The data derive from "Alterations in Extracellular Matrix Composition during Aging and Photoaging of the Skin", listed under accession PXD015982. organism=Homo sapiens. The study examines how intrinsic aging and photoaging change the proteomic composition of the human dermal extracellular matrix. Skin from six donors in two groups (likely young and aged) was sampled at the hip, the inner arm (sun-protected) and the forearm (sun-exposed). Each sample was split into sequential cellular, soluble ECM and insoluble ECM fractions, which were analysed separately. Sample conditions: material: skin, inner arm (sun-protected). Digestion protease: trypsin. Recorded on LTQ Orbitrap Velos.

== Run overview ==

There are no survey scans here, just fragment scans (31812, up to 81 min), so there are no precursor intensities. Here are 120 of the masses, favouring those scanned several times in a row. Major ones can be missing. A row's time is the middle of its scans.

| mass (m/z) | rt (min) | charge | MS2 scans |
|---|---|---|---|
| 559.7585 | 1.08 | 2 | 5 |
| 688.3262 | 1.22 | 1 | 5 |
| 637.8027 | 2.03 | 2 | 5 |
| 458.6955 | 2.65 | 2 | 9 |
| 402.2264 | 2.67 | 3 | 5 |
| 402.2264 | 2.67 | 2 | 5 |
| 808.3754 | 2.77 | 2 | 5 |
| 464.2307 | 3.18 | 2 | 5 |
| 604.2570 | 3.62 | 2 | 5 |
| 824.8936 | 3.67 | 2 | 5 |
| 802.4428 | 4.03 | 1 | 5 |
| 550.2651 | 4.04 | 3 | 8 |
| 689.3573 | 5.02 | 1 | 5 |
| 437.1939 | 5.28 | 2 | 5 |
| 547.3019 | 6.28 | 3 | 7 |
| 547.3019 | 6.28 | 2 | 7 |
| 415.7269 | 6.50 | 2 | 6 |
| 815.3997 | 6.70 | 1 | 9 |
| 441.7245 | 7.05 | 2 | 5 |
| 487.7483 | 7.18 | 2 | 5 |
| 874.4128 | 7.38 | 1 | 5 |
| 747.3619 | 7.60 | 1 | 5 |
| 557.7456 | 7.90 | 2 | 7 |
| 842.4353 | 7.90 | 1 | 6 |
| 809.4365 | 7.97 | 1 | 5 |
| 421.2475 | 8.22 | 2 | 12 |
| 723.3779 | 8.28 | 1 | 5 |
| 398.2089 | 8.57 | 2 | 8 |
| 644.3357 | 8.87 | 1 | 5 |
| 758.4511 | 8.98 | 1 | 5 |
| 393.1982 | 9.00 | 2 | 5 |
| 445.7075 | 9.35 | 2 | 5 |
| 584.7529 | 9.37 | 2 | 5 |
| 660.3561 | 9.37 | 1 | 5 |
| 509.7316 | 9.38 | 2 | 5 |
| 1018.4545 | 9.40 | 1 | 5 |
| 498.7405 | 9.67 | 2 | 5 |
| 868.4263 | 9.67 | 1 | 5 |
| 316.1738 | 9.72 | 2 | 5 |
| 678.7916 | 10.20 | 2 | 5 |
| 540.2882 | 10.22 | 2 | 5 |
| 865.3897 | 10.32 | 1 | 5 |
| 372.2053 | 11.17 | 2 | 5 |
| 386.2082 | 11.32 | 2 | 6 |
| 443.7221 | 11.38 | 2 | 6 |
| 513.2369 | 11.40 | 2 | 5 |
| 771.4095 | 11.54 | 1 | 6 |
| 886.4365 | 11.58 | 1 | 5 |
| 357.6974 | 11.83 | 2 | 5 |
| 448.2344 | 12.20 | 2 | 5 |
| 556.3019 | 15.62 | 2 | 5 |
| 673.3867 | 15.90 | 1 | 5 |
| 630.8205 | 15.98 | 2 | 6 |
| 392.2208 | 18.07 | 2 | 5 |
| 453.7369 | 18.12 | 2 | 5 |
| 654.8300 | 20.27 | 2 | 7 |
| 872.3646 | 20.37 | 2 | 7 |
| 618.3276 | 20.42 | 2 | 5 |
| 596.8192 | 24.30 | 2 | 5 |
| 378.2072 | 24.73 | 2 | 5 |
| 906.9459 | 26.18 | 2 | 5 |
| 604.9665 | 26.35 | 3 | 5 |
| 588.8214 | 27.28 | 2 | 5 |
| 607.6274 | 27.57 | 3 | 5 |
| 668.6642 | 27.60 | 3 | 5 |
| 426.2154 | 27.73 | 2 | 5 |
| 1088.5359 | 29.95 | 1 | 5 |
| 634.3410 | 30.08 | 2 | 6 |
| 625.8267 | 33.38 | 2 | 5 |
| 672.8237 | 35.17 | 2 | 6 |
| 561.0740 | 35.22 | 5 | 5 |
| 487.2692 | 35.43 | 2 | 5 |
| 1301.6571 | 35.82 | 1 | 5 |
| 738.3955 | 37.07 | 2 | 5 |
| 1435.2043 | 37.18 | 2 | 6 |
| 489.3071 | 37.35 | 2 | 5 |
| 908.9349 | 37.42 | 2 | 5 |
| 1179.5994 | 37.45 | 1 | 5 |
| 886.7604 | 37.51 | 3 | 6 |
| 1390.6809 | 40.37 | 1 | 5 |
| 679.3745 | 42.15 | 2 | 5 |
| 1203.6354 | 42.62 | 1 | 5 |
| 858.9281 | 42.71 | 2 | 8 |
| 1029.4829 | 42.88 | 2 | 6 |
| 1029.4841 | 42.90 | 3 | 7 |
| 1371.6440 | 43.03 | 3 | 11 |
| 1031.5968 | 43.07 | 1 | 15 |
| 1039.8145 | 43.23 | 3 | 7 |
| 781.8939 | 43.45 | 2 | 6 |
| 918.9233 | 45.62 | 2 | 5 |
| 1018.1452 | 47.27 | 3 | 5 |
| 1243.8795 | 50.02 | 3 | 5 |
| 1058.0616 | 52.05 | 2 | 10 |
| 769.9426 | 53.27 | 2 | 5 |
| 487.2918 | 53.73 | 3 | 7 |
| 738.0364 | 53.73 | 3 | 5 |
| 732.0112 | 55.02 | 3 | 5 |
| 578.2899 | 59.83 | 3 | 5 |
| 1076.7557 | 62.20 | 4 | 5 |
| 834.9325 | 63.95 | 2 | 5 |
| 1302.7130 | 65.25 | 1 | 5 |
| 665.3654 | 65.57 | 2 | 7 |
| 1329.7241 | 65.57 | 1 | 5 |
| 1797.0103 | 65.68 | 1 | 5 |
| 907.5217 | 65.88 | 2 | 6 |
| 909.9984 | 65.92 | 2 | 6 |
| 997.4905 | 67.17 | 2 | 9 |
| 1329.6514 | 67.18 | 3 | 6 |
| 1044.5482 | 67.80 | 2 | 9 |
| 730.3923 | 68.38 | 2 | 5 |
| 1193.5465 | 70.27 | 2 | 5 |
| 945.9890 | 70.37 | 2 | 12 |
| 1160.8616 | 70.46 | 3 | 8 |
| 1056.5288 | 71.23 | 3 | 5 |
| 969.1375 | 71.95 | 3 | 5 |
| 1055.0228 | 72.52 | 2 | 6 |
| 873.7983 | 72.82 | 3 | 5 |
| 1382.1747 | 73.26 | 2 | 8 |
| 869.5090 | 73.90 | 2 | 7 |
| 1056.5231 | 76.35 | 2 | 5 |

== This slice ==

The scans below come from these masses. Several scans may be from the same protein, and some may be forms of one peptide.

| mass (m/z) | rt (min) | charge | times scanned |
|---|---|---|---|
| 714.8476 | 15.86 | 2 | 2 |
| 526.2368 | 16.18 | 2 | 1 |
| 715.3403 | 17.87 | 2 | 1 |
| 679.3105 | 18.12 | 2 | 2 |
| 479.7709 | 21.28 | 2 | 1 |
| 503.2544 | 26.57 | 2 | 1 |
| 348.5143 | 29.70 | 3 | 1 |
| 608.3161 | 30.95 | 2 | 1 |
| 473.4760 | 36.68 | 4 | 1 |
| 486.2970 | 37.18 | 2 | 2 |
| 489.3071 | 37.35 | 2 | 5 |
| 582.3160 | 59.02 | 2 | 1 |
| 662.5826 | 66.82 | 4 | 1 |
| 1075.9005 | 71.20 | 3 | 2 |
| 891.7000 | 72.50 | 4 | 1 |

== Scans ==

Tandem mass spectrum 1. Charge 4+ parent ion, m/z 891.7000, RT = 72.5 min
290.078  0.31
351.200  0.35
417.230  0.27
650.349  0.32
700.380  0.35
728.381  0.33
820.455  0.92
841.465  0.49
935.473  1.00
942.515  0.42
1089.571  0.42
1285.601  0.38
Likeliest peptide: KIEDELITFVC(+57.02)ETASATC(+57.02)PVVHKDGIDLAGFK 90%
From: Collagen alpha-1(XIV) chain (COL14A1, Q05707)
Peak assignments:
| m/z | ion |
|---|---|
| 351.200 | y3 |
| 650.349 | y6 |
| 820.455 | y8 |
| 935.473 | y9 |
| 728.381 | b6 |
| 841.465 | b7 |
| 942.515 | b8 |
| 1089.571 | b9 |
| 290.078 | int. C(+57.02)E |

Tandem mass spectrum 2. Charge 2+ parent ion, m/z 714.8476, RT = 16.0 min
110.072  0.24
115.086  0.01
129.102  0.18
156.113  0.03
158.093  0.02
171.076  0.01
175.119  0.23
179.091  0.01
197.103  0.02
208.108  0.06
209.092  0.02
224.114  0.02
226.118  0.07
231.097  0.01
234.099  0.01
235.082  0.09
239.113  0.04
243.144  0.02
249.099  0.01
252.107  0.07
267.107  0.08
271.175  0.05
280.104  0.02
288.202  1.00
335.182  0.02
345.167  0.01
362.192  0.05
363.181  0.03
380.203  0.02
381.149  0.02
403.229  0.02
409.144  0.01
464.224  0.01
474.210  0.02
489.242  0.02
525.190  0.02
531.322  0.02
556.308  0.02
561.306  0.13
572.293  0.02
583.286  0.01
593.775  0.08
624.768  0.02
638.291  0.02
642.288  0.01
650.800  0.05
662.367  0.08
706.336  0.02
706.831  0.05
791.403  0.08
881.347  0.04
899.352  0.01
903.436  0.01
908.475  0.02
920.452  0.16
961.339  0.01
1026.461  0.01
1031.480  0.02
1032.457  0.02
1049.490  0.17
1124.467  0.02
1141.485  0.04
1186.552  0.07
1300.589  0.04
Likeliest peptide: KNHEEEMKDLR 99%
From: Keratin, type I cytoskeletal 10 (KRT10, P13645) (or a close relative)
Peak assignments:
| m/z | ion |
|---|---|
| 175.119 | y1 |
| 288.202 | y2 |
| 403.229 | y3 |
| 531.322 | y4 |
| 662.367 | y5 |
| 791.403 | y6 |
| 920.452 | y7 |
| 1049.490 | y8 |
| 1186.552 | y9 |
| 593.775 | y9²⁺ |
| 1300.589 | y10 |
| 650.800 | y10²⁺ |
| 243.144 | b2 |
| 380.203 | b3 |
| 638.291 | b5 |
| 1026.461 | b8 |
| 1141.485 | b9 |
| 158.093 | y1-NH3 |
| 271.175 | y2-NH3 |
| 1031.480 | y8-H2O |
| 1032.457 | y8-NH3 |
| 642.288 | y10-NH3²⁺ |
| 226.118 | b2-NH3 |
| 362.192 | b3-H2O |
| 363.181 | b3-NH3 |
| 881.347 | b7-NH3 |
| 1124.467 | b9-NH3 |
| 706.336 | p-NH3²⁺ |
| 224.114 | int. NH-CO |
| 239.113 | int. HE-CO |
| 249.099 | int. HE-H2O |
| 252.107 | int. NH |
| 267.107 | int. HE |
| 381.149 | int. NHE |
| 525.190 | int. HEEE |
| 110.072 | immonium H |

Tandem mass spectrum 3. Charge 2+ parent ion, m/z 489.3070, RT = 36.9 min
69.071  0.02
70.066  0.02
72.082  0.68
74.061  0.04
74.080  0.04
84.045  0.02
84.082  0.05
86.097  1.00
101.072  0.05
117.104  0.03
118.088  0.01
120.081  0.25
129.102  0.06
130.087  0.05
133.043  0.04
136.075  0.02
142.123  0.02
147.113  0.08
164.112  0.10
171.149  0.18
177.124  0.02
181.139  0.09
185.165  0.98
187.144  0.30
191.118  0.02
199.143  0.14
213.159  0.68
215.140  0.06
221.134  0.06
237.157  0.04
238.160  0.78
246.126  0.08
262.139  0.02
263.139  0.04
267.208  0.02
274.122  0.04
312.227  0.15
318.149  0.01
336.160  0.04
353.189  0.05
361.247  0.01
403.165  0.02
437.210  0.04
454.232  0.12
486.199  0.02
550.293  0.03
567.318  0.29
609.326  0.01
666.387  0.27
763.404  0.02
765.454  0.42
Likeliest peptide: VIVVITDGR(+6.02) 99%
From: Collagen alpha-1(XIV) chain (COL14A1, Q05707)
Peak assignments:
| m/z | ion |
|---|---|
| 181.139 | y1 |
| 238.160 | y2 |
| 353.189 | y3 |
| 454.232 | y4 |
| 567.318 | y5 |
| 666.387 | y6 |
| 765.454 | y7 |
| 213.159 | b2 |
| 312.227 | b3 |
| 164.112 | y1-NH3 |
| 221.134 | y2-NH3 |
| 336.160 | y3-NH3 |
| 437.210 | y4-NH3 |
| 550.293 | y5-NH3 |
| 185.165 | a2 |
| 171.149 | int. VV-CO |
| 187.144 | int. IT-CO |
| 199.143 | int. VV |
| 215.140 | int. IT |
| 72.082 | immonium V |
| 74.061 | immonium T |
| 86.097 | immonium L/I |

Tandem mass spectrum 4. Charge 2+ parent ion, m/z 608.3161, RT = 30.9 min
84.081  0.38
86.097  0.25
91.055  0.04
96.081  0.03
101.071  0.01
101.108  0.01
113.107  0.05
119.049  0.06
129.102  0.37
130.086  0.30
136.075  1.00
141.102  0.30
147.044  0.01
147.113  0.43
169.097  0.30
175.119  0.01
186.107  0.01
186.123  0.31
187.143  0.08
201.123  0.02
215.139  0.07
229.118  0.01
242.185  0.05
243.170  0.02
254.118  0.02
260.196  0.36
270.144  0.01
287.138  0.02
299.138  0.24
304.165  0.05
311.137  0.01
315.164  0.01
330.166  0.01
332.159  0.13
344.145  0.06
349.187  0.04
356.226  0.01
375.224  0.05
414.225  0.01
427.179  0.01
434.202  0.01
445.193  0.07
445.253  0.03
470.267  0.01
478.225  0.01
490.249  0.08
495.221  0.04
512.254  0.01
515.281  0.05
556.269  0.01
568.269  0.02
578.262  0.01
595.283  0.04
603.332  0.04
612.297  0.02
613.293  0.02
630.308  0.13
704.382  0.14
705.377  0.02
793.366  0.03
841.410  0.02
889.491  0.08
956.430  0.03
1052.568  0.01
Likeliest peptide: YYK(+57.02)TIDDLK 90%
From: Keratin, type I cytoskeletal 10 (KRT10, P13645) (or a close relative)
Peak assignments:
| m/z | ion |
|---|---|
| 147.113 | y1 |
| 260.196 | y2 |
| 375.224 | y3 |
| 490.249 | y4 |
| 603.332 | y5 |
| 704.382 | y6 |
| 889.491 | y7 |
| 445.253 | y7²⁺ |
| 1052.568 | y8 |
| 512.254 | b3 |
| 613.293 | b4 |
| 841.410 | b6 |
| 956.430 | b7 |
| 129.102 | y1-H2O |
| 130.086 | y1-NH3 |
| 242.185 | y2-H2O |
| 243.170 | y2-NH3 |
| 495.221 | b3-NH3 |
| 595.283 | b4-H2O |
| 299.138 | a2 |
| 187.143 | int. TI-CO |
| 201.123 | int. ID-CO |
| 215.139 | int. TI |
| 229.118 | int. ID |
| 330.166 | int. TID |
| 344.145 | int. IDD |
| 349.187 | int. YK(+57.02) |
| 445.193 | int. TIDD |
| 515.281 | int. K(+57.02)TID |
| 84.081 | immonium K-NH3 |
| 86.097 | immonium L/I |
| 101.108 | immonium K |
| 136.075 | immonium Y |

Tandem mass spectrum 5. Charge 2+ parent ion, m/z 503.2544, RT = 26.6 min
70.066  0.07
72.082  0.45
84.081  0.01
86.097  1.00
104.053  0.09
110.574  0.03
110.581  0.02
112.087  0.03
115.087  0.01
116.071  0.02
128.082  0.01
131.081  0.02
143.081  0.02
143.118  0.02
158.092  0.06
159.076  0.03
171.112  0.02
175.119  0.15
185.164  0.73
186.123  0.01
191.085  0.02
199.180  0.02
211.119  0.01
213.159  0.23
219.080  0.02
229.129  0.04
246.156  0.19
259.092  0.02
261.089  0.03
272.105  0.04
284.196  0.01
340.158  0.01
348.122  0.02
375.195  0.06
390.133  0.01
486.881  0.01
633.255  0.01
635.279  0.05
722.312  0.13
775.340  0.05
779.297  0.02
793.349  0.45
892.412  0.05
Likeliest peptide: LVASMEEAR 99%
From: Plectin (PLEC, Q15149)
Peak assignments:
| m/z | ion |
|---|---|
| 175.119 | y1 |
| 246.156 | y2 |
| 375.195 | y3 |
| 635.279 | y5 |
| 722.312 | y6 |
| 793.349 | y7 |
| 892.412 | y8 |
| 213.159 | b2 |
| 284.196 | b3 |
| 158.092 | y1-NH3 |
| 229.129 | y2-NH3 |
| 775.340 | y7-H2O |
| 185.164 | a2 |
| 131.081 | int. AS-CO |
| 143.118 | int. VA-CO |
| 159.076 | int. AS |
| 171.112 | int. VA |
| 191.085 | int. SM-CO |
| 219.080 | int. SM |
| 259.092 | int. EE |
| 261.089 | int. ME |
| 348.122 | int. SME |
| 390.133 | int. MEE |
| 72.082 | immonium V |
| 86.097 | immonium L/I |
| 104.053 | immonium M |
| 112.087 | immonium R-NH3 |

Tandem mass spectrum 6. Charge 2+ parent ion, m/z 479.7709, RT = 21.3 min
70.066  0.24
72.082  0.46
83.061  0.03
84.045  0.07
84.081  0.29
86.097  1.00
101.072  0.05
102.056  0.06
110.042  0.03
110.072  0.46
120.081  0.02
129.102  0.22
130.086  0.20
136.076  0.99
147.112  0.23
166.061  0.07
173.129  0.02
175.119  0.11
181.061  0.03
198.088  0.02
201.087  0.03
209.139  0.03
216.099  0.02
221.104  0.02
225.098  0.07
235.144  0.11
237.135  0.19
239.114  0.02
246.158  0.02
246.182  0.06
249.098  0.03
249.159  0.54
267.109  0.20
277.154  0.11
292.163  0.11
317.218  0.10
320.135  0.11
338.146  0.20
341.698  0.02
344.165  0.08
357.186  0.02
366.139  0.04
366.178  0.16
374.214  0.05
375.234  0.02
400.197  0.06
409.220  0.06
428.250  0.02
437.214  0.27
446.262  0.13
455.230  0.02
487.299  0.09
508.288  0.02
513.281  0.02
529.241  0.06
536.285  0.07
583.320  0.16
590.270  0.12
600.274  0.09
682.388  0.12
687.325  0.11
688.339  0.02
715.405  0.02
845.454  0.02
Likeliest peptide: LYVHEAVK 99%
From: Plectin (PLEC, Q15149)
Peak assignments:
| m/z | ion |
|---|---|
| 147.112 | y1 |
| 246.182 | y2 |
| 317.218 | y3 |
| 446.262 | y4 |
| 583.320 | y5 |
| 292.163 | y5²⁺ |
| 682.388 | y6 |
| 341.698 | y6²⁺ |
| 845.454 | y7 |
| 277.154 | b2 |
| 513.281 | b4 |
| 357.186 | b6²⁺ |
| 129.102 | y1-H2O |
| 130.086 | y1-NH3 |
| 428.250 | y4-H2O |
| 249.159 | a2 |
| 201.087 | int. EA |
| 209.139 | int. VH-CO |
| 237.135 | int. VH |
| 239.114 | int. HE-CO |
| 249.098 | int. HE-H2O |
| 267.109 | int. HE |
| 320.135 | int. HEA-H2O |
| 338.146 | int. HEA |
| 366.178 | int. VHE |
| 400.197 | int. YVH |
| 437.214 | int. VHEA |
| 529.241 | int. YVHE |
| 72.082 | immonium V |
| 84.045 | immonium E-H2O |
| 84.081 | immonium K-NH3 |
| 86.097 | immonium L/I |
| 102.056 | immonium E |
| 110.072 | immonium H |
| 136.076 | immonium Y |

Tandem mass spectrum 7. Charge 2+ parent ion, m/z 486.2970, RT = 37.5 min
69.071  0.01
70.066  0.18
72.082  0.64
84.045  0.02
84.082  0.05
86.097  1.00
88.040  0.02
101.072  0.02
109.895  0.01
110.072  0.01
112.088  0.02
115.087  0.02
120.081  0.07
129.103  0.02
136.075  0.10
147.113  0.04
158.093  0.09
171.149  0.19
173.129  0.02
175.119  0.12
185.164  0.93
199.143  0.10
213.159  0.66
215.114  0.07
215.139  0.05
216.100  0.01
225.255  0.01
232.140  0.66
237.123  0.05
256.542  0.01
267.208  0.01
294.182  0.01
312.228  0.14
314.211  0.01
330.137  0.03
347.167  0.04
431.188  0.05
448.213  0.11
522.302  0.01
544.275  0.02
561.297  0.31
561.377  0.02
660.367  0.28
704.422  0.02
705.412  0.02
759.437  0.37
Relative to scan 3, this peptide measures about 6.02 Da lighter. The peaks in common include scan 3's b2 and b3. Moved by the same mass: that scan's y1 to 175.119, y2 to 232.140, y3 to 347.167, y4 to 448.213, y5 to 561.297.
Likeliest peptide: VIVVITDGR 99%
From: Collagen alpha-1(XIV) chain (COL14A1, Q05707)
Peak assignments:
| m/z | ion |
|---|---|
| 175.119 | y1 |
| 232.140 | y2 |
| 347.167 | y3 |
| 448.213 | y4 |
| 561.297 | y5 |
| 660.367 | y6 |
| 759.437 | y7 |
| 213.159 | b2 |
| 312.228 | b3 |
| 158.093 | y1-NH3 |
| 215.114 | y2-NH3 |
| 330.137 | y3-NH3 |
| 431.188 | y4-NH3 |
| 216.100 | y4-NH3²⁺ |
| 544.275 | y5-NH3 |
| 185.164 | a2 |
| 171.149 | int. VV-CO |
| 199.143 | int. VV |
| 215.139 | int. IT |
| 72.082 | immonium V |
| 86.097 | immonium L/I |
| 88.040 | immonium D |
| 112.088 | immonium R-NH3 |

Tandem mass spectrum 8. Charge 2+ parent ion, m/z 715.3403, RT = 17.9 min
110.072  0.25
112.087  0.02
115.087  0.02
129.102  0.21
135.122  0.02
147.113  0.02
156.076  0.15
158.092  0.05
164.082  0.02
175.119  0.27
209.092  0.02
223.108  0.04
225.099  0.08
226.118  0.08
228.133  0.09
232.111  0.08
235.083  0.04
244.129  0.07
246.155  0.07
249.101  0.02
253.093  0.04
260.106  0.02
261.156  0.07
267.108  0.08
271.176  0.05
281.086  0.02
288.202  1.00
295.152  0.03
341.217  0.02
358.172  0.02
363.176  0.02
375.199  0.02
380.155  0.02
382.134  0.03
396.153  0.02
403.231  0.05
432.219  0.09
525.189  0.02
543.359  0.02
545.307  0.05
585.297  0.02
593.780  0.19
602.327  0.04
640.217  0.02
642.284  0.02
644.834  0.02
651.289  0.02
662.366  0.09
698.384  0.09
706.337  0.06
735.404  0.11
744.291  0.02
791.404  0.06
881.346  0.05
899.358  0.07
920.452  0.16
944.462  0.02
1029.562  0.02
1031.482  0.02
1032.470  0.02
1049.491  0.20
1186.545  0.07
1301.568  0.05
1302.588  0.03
Compared with scan 2, this peptide measures about 0.99 Da heavier. The peaks in common include that scan's y2, y3, y5, y6, y7, y8, y9 and y9²⁺. Shifted by that mass, divided by the ion's charge: scan 2's b2 to 244.129, y10 to 1301.568, y10²⁺ to 651.289.
Likeliest peptide: KN(+0.98)HEEEMKDLR 99%
From: Keratin, type I cytoskeletal 10 (KRT10, P13645) (or a close relative)
Peak assignments:
| m/z | ion |
|---|---|
| 175.119 | y1 |
| 288.202 | y2 |
| 403.231 | y3 |
| 662.366 | y5 |
| 791.404 | y6 |
| 920.452 | y7 |
| 1049.491 | y8 |
| 1186.545 | y9 |
| 593.780 | y9²⁺ |
| 1301.568 | y10 |
| 651.289 | y10²⁺ |
| 244.129 | b2 |
| 899.358 | b7 |
| 158.092 | y1-NH3 |
| 271.176 | y2-NH3 |
| 1031.482 | y8-H2O |
| 1032.470 | y8-NH3 |
| 642.284 | y10-H2O²⁺ |
| 226.118 | b2-H2O |
| 363.176 | b3-H2O |
| 881.346 | b7-H2O |
| 706.337 | p-H2O²⁺ |
| 225.099 | int. N(+0.98)H-CO |
| 253.093 | int. N(+0.98)H |
| 267.108 | int. HE |
| 382.134 | int. N(+0.98)HE |
| 396.153 | int. HEE |
| 525.189 | int. HEEE |
| 110.072 | immonium H |
| 112.087 | immonium R-NH3 |

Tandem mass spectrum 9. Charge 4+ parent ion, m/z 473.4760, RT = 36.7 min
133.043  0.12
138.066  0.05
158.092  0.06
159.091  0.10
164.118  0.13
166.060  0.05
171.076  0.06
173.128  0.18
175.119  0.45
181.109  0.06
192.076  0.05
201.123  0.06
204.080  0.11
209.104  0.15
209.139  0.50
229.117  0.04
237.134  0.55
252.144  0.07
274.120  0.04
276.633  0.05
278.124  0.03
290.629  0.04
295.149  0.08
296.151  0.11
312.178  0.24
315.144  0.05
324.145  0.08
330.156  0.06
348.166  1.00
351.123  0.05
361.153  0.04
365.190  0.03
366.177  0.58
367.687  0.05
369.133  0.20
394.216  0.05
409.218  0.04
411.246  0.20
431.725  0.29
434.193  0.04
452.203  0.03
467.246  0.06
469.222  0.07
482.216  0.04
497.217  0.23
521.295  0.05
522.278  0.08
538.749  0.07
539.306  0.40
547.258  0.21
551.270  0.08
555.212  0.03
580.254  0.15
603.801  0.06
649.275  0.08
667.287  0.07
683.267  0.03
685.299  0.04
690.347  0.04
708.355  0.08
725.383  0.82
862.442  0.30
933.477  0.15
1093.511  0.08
Likeliest peptide: HVEMTSLC(+57.02)AHWQVHR 99%
From: Collagen alpha-1(XIV) chain (COL14A1, Q05707)
Peak assignments:
| m/z | ion |
|---|---|
| 175.119 | y1 |
| 312.178 | y2 |
| 411.246 | y3 |
| 539.306 | y4 |
| 725.383 | y5 |
| 862.442 | y6 |
| 431.725 | y6²⁺ |
| 933.477 | y7 |
| 467.246 | y7²⁺ |
| 1093.511 | y8 |
| 547.258 | y8²⁺ |
| 603.801 | y9²⁺ |
| 237.134 | b2 |
| 366.177 | b3 |
| 497.217 | b4 |
| 685.299 | b6 |
| 158.092 | y1-NH3 |
| 295.149 | y2-NH3 |
| 394.216 | y3-NH3 |
| 521.295 | y4-H2O |
| 522.278 | y4-NH3 |
| 708.355 | y5-NH3 |
| 538.749 | y8-NH3²⁺ |
| 348.166 | b3-H2O |
| 580.254 | b5-H2O |
| 290.629 | b5-H2O²⁺ |
| 667.287 | b6-H2O |
| 209.139 | a2 |
| 469.222 | p-NH3⁴⁺ |
| 173.128 | int. SL-CO |
| 181.109 | int. AH-CO |
| 201.123 | int. SL |
| 209.104 | int. AH |
| 229.117 | int. VE |
| 274.120 | int. LC(+57.02) |
| 296.151 | int. HW-CO |
| 315.144 | int. WQ |
| 324.145 | int. HW |
| 361.153 | int. SLC(+57.02) |
| 365.190 | int. QVH |
| 369.133 | int. C(+57.02)AH |
| 452.203 | int. HWQ |
| 482.216 | int. LC(+57.02)AH |
| 551.270 | int. HWQV |
| 555.212 | int. C(+57.02)AHW |
| 133.043 | immonium C(cam) |
| 159.091 | immonium W |

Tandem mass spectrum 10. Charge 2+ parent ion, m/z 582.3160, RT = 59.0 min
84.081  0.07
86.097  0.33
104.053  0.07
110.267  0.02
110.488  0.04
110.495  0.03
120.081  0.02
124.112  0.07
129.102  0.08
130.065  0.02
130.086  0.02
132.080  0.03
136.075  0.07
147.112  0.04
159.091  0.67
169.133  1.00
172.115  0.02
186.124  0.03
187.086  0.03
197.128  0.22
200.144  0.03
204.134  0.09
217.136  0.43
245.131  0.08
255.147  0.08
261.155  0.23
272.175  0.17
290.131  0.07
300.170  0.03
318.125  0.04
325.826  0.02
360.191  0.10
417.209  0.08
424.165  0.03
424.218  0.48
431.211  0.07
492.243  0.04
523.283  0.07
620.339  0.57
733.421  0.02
Likeliest peptide: LMWIPVYGGK 99%
From: Collagen alpha-1(XIV) chain (COL14A1, Q05707)
Peak assignments:
| m/z | ion |
|---|---|
| 147.112 | y1 |
| 204.134 | y2 |
| 261.155 | y3 |
| 424.218 | y4 |
| 523.283 | y5 |
| 620.339 | y6 |
| 733.421 | y7 |
| 245.131 | b2 |
| 431.211 | b3 |
| 129.102 | y1-H2O |
| 130.086 | y1-NH3 |
| 186.124 | y2-H2O |
| 217.136 | a2 |
| 169.133 | int. PV-CO |
| 197.128 | int. PV |
| 272.175 | int. WI-CO |
| 290.131 | int. MW-CO |
| 300.170 | int. WI |
| 318.125 | int. MW |
| 360.191 | int. PVY |
| 417.209 | int. PVYG |
| 84.081 | immonium K-NH3 |
| 86.097 | immonium L/I |
| 104.053 | immonium M |
| 136.075 | immonium Y |
| 159.091 | immonium W |

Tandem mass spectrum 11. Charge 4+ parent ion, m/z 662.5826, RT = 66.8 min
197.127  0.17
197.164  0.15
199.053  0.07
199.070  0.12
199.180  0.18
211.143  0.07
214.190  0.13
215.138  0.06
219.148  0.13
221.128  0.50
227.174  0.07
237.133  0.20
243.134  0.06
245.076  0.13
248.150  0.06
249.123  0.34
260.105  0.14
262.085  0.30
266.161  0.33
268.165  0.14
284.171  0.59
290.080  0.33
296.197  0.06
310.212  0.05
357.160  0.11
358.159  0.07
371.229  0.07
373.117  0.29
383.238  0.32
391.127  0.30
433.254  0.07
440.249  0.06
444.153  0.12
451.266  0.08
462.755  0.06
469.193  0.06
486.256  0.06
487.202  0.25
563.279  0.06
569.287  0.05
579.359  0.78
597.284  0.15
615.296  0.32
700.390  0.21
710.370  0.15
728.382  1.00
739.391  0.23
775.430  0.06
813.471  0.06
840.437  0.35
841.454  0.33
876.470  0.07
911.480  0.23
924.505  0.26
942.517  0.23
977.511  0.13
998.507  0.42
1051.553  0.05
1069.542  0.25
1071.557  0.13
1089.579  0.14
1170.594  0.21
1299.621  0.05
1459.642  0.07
Relative to scan 1, the neutral mass is about 916.47 Da lighter. Recurring here: scan 1's b6, b7, b8 and b9.
Likeliest peptide: KIEDELITFVC(+57.02)ETASATC(+57.02)PVVHK 99%
From: Collagen alpha-1(XIV) chain (COL14A1, Q05707)
Peak assignments:
| m/z | ion |
|---|---|
| 284.171 | y2 |
| 383.238 | y3 |
| 579.359 | y5 |
| 739.391 | y6 |
| 840.437 | y7 |
| 911.480 | y8 |
| 998.507 | y9 |
| 1069.542 | y10 |
| 1170.594 | y11 |
| 1299.621 | y12 |
| 371.229 | b3 |
| 486.256 | b4 |
| 615.296 | b5 |
| 728.382 | b6 |
| 841.454 | b7 |
| 942.517 | b8 |
| 1089.579 | b9 |
| 266.161 | y2-H2O |
| 597.284 | b5-H2O |
| 710.370 | b6-H2O |
| 924.505 | b8-H2O |
| 462.755 | b8-H2O²⁺ |
| 1071.557 | b9-H2O |
| 214.190 | a2 |
| 700.390 | a6 |
| 813.471 | a7 |
| 197.127 | int. PV |
| 199.180 | int. LI-CO |
| 215.138 | int. IT |
| 221.128 | int. TF-CO |
| 227.174 | int. LI |
| 237.133 | int. VH |
| 243.134 | int. IE |
| 245.076 | int. ED |
| 249.123 | int. TF |
| 260.105 | int. VC(+57.02) |
| 262.085 | int. TC(+57.02) |
| 290.080 | int. C(+57.02)E |
| 296.197 | int. PVV |
| 357.160 | int. C(+57.02)PV |
| 358.159 | int. IED |
| 373.117 | int. C(+57.02)ET-H2O |
| 391.127 | int. C(+57.02)ET |
| 433.254 | int. PVVH |
| 487.202 | int. IEDE |

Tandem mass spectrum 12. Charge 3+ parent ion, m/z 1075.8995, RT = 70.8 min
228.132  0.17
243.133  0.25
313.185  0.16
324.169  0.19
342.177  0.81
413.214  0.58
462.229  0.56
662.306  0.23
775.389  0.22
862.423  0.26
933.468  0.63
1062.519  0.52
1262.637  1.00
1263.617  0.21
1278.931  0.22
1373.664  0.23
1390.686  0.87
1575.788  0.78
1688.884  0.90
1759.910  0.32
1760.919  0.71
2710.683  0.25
Likeliest peptide: NVQALEIELQSQLALK(+57.02)QSLEASLAETEGR 40%
From: Keratin, type I cytoskeletal 10 (KRT10, P13645) (or a close relative), if the peptide is right
Peak assignments:
| m/z | ion |
|---|---|
| 462.229 | y4 |
| 662.306 | y6 |
| 775.389 | y7 |
| 862.423 | y8 |
| 933.468 | y9 |
| 1062.519 | y10 |
| 1262.637 | y12 |
| 1390.686 | y13 |
| 1575.788 | y14 |
| 1688.884 | y15 |
| 1759.910 | y16 |
| 342.177 | b3 |
| 413.214 | b4 |
| 1373.664 | y13-NH3 |
| 324.169 | b3-H2O |
| 228.132 | int. VQ |
| 243.133 | int. LE |
| 313.185 | int. QAL |

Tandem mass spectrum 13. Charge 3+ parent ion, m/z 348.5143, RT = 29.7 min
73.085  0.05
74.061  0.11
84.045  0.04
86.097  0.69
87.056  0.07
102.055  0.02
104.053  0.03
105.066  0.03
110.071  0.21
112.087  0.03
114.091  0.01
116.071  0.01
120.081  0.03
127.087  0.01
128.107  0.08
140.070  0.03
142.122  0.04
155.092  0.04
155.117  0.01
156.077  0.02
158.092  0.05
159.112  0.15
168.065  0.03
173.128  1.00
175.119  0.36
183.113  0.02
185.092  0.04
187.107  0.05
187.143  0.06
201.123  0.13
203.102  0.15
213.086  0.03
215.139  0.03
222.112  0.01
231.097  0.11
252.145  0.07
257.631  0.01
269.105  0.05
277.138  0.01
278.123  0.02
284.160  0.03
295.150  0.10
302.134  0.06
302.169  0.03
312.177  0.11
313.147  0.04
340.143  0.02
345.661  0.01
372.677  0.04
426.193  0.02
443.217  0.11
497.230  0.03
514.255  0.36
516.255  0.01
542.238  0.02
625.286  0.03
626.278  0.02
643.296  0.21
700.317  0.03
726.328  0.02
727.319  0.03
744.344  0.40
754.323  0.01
Likeliest peptide: VSITEAMHR 99%
From: Plectin (PLEC, Q15149)
Peak assignments:
| m/z | ion |
|---|---|
| 175.119 | y1 |
| 312.177 | y2 |
| 443.217 | y3 |
| 222.112 | y3²⁺ |
| 514.255 | y4 |
| 257.631 | y4²⁺ |
| 643.296 | y5 |
| 744.344 | y6 |
| 372.677 | y6²⁺ |
| 187.107 | b2 |
| 158.092 | y1-NH3 |
| 295.150 | y2-NH3 |
| 426.193 | y3-NH3 |
| 497.230 | y4-NH3 |
| 625.286 | y5-H2O |
| 313.147 | y5-H2O²⁺ |
| 726.328 | y6-H2O |
| 727.319 | y6-NH3 |
| 159.112 | a2 |
| 173.128 | int. SI-CO |
| 183.113 | int. SI-H2O |
| 187.143 | int. IT-CO |
| 201.123 | int. SI |
| 203.102 | int. TE-CO |
| 213.086 | int. TE-H2O |
| 215.139 | int. IT |
| 231.097 | int. TE |
| 269.105 | int. MH |
| 284.160 | int. SIT-H2O |
| 302.134 | int. TEA |
| 302.169 | int. SIT |
| 340.143 | int. AMH |
| 74.061 | immonium T |
| 84.045 | immonium E-H2O |
| 86.097 | immonium L/I |
| 102.055 | immonium E |
| 104.053 | immonium M |
| 110.071 | immonium H |
| 112.087 | immonium R-NH3 |

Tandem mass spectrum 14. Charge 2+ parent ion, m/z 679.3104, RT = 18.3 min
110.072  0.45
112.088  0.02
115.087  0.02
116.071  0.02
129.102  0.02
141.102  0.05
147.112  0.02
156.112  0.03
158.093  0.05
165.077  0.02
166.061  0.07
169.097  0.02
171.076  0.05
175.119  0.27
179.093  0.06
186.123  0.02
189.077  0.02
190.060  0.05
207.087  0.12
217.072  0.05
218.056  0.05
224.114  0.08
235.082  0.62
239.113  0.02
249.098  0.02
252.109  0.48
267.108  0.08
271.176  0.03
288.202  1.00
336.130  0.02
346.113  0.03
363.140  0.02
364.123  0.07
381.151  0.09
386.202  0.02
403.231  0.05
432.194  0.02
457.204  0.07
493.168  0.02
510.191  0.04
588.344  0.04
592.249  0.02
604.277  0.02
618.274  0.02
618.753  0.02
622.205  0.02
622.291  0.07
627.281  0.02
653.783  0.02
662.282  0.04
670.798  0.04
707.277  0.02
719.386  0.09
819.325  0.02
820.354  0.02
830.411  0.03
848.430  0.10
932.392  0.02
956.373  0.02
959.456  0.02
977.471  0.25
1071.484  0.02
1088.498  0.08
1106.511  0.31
Compared with scan 2, the neutral mass is about 71.07 Da lighter. Recurring here: scan 2's y1, y2 and y3.
Likeliest peptide: NHEEEMK(+57.02)DLR 75%
From: Keratin, type I cytoskeletal 10 (KRT10, P13645) (or a close relative), if the peptide is right
Peak assignments:
| m/z | ion |
|---|---|
| 175.119 | y1 |
| 288.202 | y2 |
| 403.231 | y3 |
| 588.344 | y4 |
| 719.386 | y5 |
| 848.430 | y6 |
| 977.471 | y7 |
| 1106.511 | y8 |
| 622.291 | y9²⁺ |
| 252.109 | b2 |
| 381.151 | b3 |
| 510.191 | b4 |
| 592.249 | b9²⁺ |
| 158.093 | y1-NH3 |
| 271.176 | y2-NH3 |
| 386.202 | y3-NH3 |
| 830.411 | y6-H2O |
| 959.456 | y7-H2O |
| 1088.498 | y8-H2O |
| 235.082 | b2-NH3 |
| 363.140 | b3-H2O |
| 364.123 | b3-NH3 |
| 493.168 | b4-NH3 |
| 622.205 | b5-NH3 |
| 224.114 | a2 |
| 670.798 | p-NH3²⁺ |
| 239.113 | int. HE-CO |
| 249.098 | int. HE-H2O |
| 267.108 | int. HE |
| 110.072 | immonium H |
| 112.088 | immonium R-NH3 |

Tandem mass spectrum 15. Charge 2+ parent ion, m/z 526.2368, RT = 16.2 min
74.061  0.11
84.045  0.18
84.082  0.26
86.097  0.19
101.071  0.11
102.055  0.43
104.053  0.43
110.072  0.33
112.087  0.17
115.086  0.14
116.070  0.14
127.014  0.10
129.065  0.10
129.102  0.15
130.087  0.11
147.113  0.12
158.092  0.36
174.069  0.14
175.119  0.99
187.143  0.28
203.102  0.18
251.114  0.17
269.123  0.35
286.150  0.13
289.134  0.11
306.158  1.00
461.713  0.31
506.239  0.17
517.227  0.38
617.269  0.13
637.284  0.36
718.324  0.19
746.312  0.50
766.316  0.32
Likeliest peptide: EREMAEMR 99%
From: Prelamin-A/C (LMNA, P02545)
Peak assignments:
| m/z | ion |
|---|---|
| 175.119 | y1 |
| 306.158 | y2 |
| 506.239 | y4 |
| 637.284 | y5 |
| 766.316 | y6 |
| 461.713 | y7²⁺ |
| 286.150 | b2 |
| 617.269 | b5 |
| 746.312 | b6 |
| 158.092 | y1-NH3 |
| 289.134 | y2-NH3 |
| 269.123 | b2-NH3 |
| 102.055 | a1 |
| 517.227 | p-H2O²⁺ |
| 84.045 | immonium E-H2O |
| 104.053 | immonium M |
| 112.087 | immonium R-NH3 |

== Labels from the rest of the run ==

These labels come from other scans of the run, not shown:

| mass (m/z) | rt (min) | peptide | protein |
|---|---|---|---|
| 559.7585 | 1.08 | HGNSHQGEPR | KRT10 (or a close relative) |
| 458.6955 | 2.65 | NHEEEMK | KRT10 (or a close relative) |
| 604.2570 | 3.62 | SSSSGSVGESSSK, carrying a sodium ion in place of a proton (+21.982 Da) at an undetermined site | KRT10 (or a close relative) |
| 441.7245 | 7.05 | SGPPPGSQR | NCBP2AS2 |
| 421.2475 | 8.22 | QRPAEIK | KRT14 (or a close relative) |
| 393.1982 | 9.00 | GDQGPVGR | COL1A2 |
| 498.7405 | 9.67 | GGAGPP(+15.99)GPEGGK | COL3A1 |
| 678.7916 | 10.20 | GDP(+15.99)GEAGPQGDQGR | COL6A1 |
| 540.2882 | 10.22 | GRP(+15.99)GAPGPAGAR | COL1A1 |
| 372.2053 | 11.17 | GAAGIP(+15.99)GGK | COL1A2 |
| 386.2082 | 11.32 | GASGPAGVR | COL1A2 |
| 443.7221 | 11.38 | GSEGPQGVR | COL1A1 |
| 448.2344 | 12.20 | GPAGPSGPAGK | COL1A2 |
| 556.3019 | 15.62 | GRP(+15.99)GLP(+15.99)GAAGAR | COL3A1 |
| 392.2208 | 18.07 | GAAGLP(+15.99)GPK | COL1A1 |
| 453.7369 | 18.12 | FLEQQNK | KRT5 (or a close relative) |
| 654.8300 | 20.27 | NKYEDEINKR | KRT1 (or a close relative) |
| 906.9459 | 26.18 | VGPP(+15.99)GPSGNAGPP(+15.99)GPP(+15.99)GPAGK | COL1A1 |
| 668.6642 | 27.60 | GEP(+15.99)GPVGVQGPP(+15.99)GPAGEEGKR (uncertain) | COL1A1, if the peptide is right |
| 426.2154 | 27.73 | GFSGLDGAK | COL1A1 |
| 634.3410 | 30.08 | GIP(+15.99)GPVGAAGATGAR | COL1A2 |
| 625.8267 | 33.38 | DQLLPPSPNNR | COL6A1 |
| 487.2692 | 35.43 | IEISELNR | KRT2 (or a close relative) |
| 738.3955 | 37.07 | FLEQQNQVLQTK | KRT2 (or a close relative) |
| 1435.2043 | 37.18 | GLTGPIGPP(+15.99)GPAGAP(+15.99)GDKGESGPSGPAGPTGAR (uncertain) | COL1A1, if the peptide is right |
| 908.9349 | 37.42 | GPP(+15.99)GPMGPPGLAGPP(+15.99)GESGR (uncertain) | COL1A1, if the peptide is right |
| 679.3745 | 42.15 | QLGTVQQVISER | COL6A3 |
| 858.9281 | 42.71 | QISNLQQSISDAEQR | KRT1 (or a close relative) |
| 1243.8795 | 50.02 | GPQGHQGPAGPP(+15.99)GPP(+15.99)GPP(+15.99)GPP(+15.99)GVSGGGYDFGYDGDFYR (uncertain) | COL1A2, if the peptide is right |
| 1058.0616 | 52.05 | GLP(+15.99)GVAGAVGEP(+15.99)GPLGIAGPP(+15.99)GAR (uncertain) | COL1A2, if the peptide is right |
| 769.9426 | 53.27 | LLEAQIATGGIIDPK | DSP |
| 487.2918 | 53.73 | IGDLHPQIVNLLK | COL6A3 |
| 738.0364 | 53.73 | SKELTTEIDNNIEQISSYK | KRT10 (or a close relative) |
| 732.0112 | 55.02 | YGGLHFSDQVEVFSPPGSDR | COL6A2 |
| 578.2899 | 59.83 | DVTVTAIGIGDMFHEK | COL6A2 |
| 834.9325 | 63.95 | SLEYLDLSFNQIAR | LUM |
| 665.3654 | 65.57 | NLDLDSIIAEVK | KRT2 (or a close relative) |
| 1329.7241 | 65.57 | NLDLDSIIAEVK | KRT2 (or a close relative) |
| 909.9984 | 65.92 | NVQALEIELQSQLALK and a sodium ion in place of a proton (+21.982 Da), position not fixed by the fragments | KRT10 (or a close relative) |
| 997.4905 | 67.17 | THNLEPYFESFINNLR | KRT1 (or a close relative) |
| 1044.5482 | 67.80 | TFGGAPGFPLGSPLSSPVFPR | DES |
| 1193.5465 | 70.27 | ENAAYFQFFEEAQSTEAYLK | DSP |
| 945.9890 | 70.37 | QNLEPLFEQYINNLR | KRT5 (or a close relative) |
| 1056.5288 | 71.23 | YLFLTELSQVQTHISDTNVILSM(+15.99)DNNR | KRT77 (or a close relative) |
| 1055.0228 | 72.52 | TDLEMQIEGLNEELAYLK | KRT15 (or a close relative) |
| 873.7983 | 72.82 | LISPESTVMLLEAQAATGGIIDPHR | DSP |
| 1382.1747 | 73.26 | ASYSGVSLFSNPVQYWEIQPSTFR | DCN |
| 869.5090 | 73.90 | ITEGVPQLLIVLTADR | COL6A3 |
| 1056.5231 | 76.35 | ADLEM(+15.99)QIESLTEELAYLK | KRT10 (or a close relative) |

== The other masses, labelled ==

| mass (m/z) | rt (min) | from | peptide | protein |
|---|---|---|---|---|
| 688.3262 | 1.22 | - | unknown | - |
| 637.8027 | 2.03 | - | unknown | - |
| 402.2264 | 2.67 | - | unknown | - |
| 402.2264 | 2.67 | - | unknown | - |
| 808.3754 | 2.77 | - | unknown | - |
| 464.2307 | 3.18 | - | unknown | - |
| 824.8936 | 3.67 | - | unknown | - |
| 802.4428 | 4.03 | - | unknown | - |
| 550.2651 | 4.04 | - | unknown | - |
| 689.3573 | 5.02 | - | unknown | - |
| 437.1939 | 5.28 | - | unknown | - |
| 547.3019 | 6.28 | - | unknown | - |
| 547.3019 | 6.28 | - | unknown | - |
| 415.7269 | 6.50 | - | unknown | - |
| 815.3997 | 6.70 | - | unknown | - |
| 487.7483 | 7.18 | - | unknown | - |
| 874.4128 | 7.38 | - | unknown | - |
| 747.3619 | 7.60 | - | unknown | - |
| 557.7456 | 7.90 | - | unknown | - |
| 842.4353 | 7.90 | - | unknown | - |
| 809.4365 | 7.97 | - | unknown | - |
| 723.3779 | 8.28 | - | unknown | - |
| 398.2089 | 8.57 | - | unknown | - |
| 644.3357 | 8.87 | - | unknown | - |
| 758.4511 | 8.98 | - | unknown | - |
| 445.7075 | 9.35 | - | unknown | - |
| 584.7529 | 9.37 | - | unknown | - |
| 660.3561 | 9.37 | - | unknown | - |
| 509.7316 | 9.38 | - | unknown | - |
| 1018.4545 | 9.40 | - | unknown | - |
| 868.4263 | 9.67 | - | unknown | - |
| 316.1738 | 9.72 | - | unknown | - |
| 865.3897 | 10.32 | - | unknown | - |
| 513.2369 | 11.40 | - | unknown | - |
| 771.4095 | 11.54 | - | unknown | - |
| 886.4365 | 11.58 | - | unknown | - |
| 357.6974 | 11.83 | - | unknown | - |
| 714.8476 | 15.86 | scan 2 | KNHEEEMKDLR | KRT10 (or a close relative) |
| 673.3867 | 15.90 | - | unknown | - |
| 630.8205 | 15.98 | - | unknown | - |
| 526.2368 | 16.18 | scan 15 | EREMAEMR | LMNA |
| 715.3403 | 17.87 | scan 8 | KN(+0.98)HEEEMKDLR | KRT10 (or a close relative) |
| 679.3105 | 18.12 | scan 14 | NHEEEMK(+57.02)DLR (uncertain) | KRT10 (or a close relative), if the peptide is right |
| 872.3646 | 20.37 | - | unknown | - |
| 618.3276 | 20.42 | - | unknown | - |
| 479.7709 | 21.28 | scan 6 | LYVHEAVK | PLEC |
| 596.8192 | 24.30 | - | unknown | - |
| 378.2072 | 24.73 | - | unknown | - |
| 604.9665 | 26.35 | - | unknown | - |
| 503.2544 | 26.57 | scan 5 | LVASMEEAR | PLEC |
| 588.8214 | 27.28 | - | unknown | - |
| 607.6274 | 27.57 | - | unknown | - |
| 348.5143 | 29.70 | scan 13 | VSITEAMHR | PLEC |
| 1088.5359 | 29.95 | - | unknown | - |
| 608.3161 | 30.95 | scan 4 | YYK(+57.02)TIDDLK | KRT10 (or a close relative) |
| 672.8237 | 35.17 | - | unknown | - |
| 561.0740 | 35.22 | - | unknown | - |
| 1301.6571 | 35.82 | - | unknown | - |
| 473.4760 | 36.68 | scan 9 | HVEMTSLC(+57.02)AHWQVHR | COL14A1 |
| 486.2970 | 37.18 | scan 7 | VIVVITDGR | COL14A1 |
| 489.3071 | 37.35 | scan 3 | VIVVITDGR(+6.02) | COL14A1 |
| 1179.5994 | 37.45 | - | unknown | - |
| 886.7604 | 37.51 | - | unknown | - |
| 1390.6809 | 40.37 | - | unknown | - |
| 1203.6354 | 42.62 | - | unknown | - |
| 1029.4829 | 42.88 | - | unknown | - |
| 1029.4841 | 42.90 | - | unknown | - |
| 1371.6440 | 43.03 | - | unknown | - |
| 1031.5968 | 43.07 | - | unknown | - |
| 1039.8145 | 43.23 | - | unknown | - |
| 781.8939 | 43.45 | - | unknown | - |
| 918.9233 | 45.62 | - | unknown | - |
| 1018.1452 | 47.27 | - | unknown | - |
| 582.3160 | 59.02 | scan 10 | LMWIPVYGGK | COL14A1 |
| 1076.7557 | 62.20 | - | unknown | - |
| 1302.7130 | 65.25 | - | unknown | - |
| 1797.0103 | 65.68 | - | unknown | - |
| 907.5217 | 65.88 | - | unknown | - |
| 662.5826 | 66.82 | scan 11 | KIEDELITFVC(+57.02)ETASATC(+57.02)PVVHK | COL14A1 |
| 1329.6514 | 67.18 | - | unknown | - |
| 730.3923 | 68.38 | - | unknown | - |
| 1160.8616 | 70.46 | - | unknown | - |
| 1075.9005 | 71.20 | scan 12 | NVQALEIELQSQLALK(+57.02)QSLEASLAETEGR (only a guess) | KRT10 (or a close relative), if the peptide is right |
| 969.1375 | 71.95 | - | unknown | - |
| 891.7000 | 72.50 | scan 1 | KIEDELITFVC(+57.02)ETASATC(+57.02)PVVHKDGIDLAGFK | COL14A1 |

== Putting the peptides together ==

- Scans 1, 3, 7, 9, 10 and 11: 5 peptides of Collagen alpha-1(XIV) chain (COL14A1, Q05707). These scans cover residues 656-665, 929-943, 1137-1145 and 1200-1231 of its 1796 residues.
- Scans 2, 4 and 8: 2 peptides of Keratin, type I cytoskeletal 10 (KRT10, P13645). These scans cover residues 199-207 and 285-295 of its 584 residues. Scans 12 and 14 may belong here too.
- Scans 5, 6 and 13: 3 peptides of Plectin (PLEC, Q15149). These scans cover residues 2685-2693, 3544-3551 and 4429-4437 of its 4684 residues.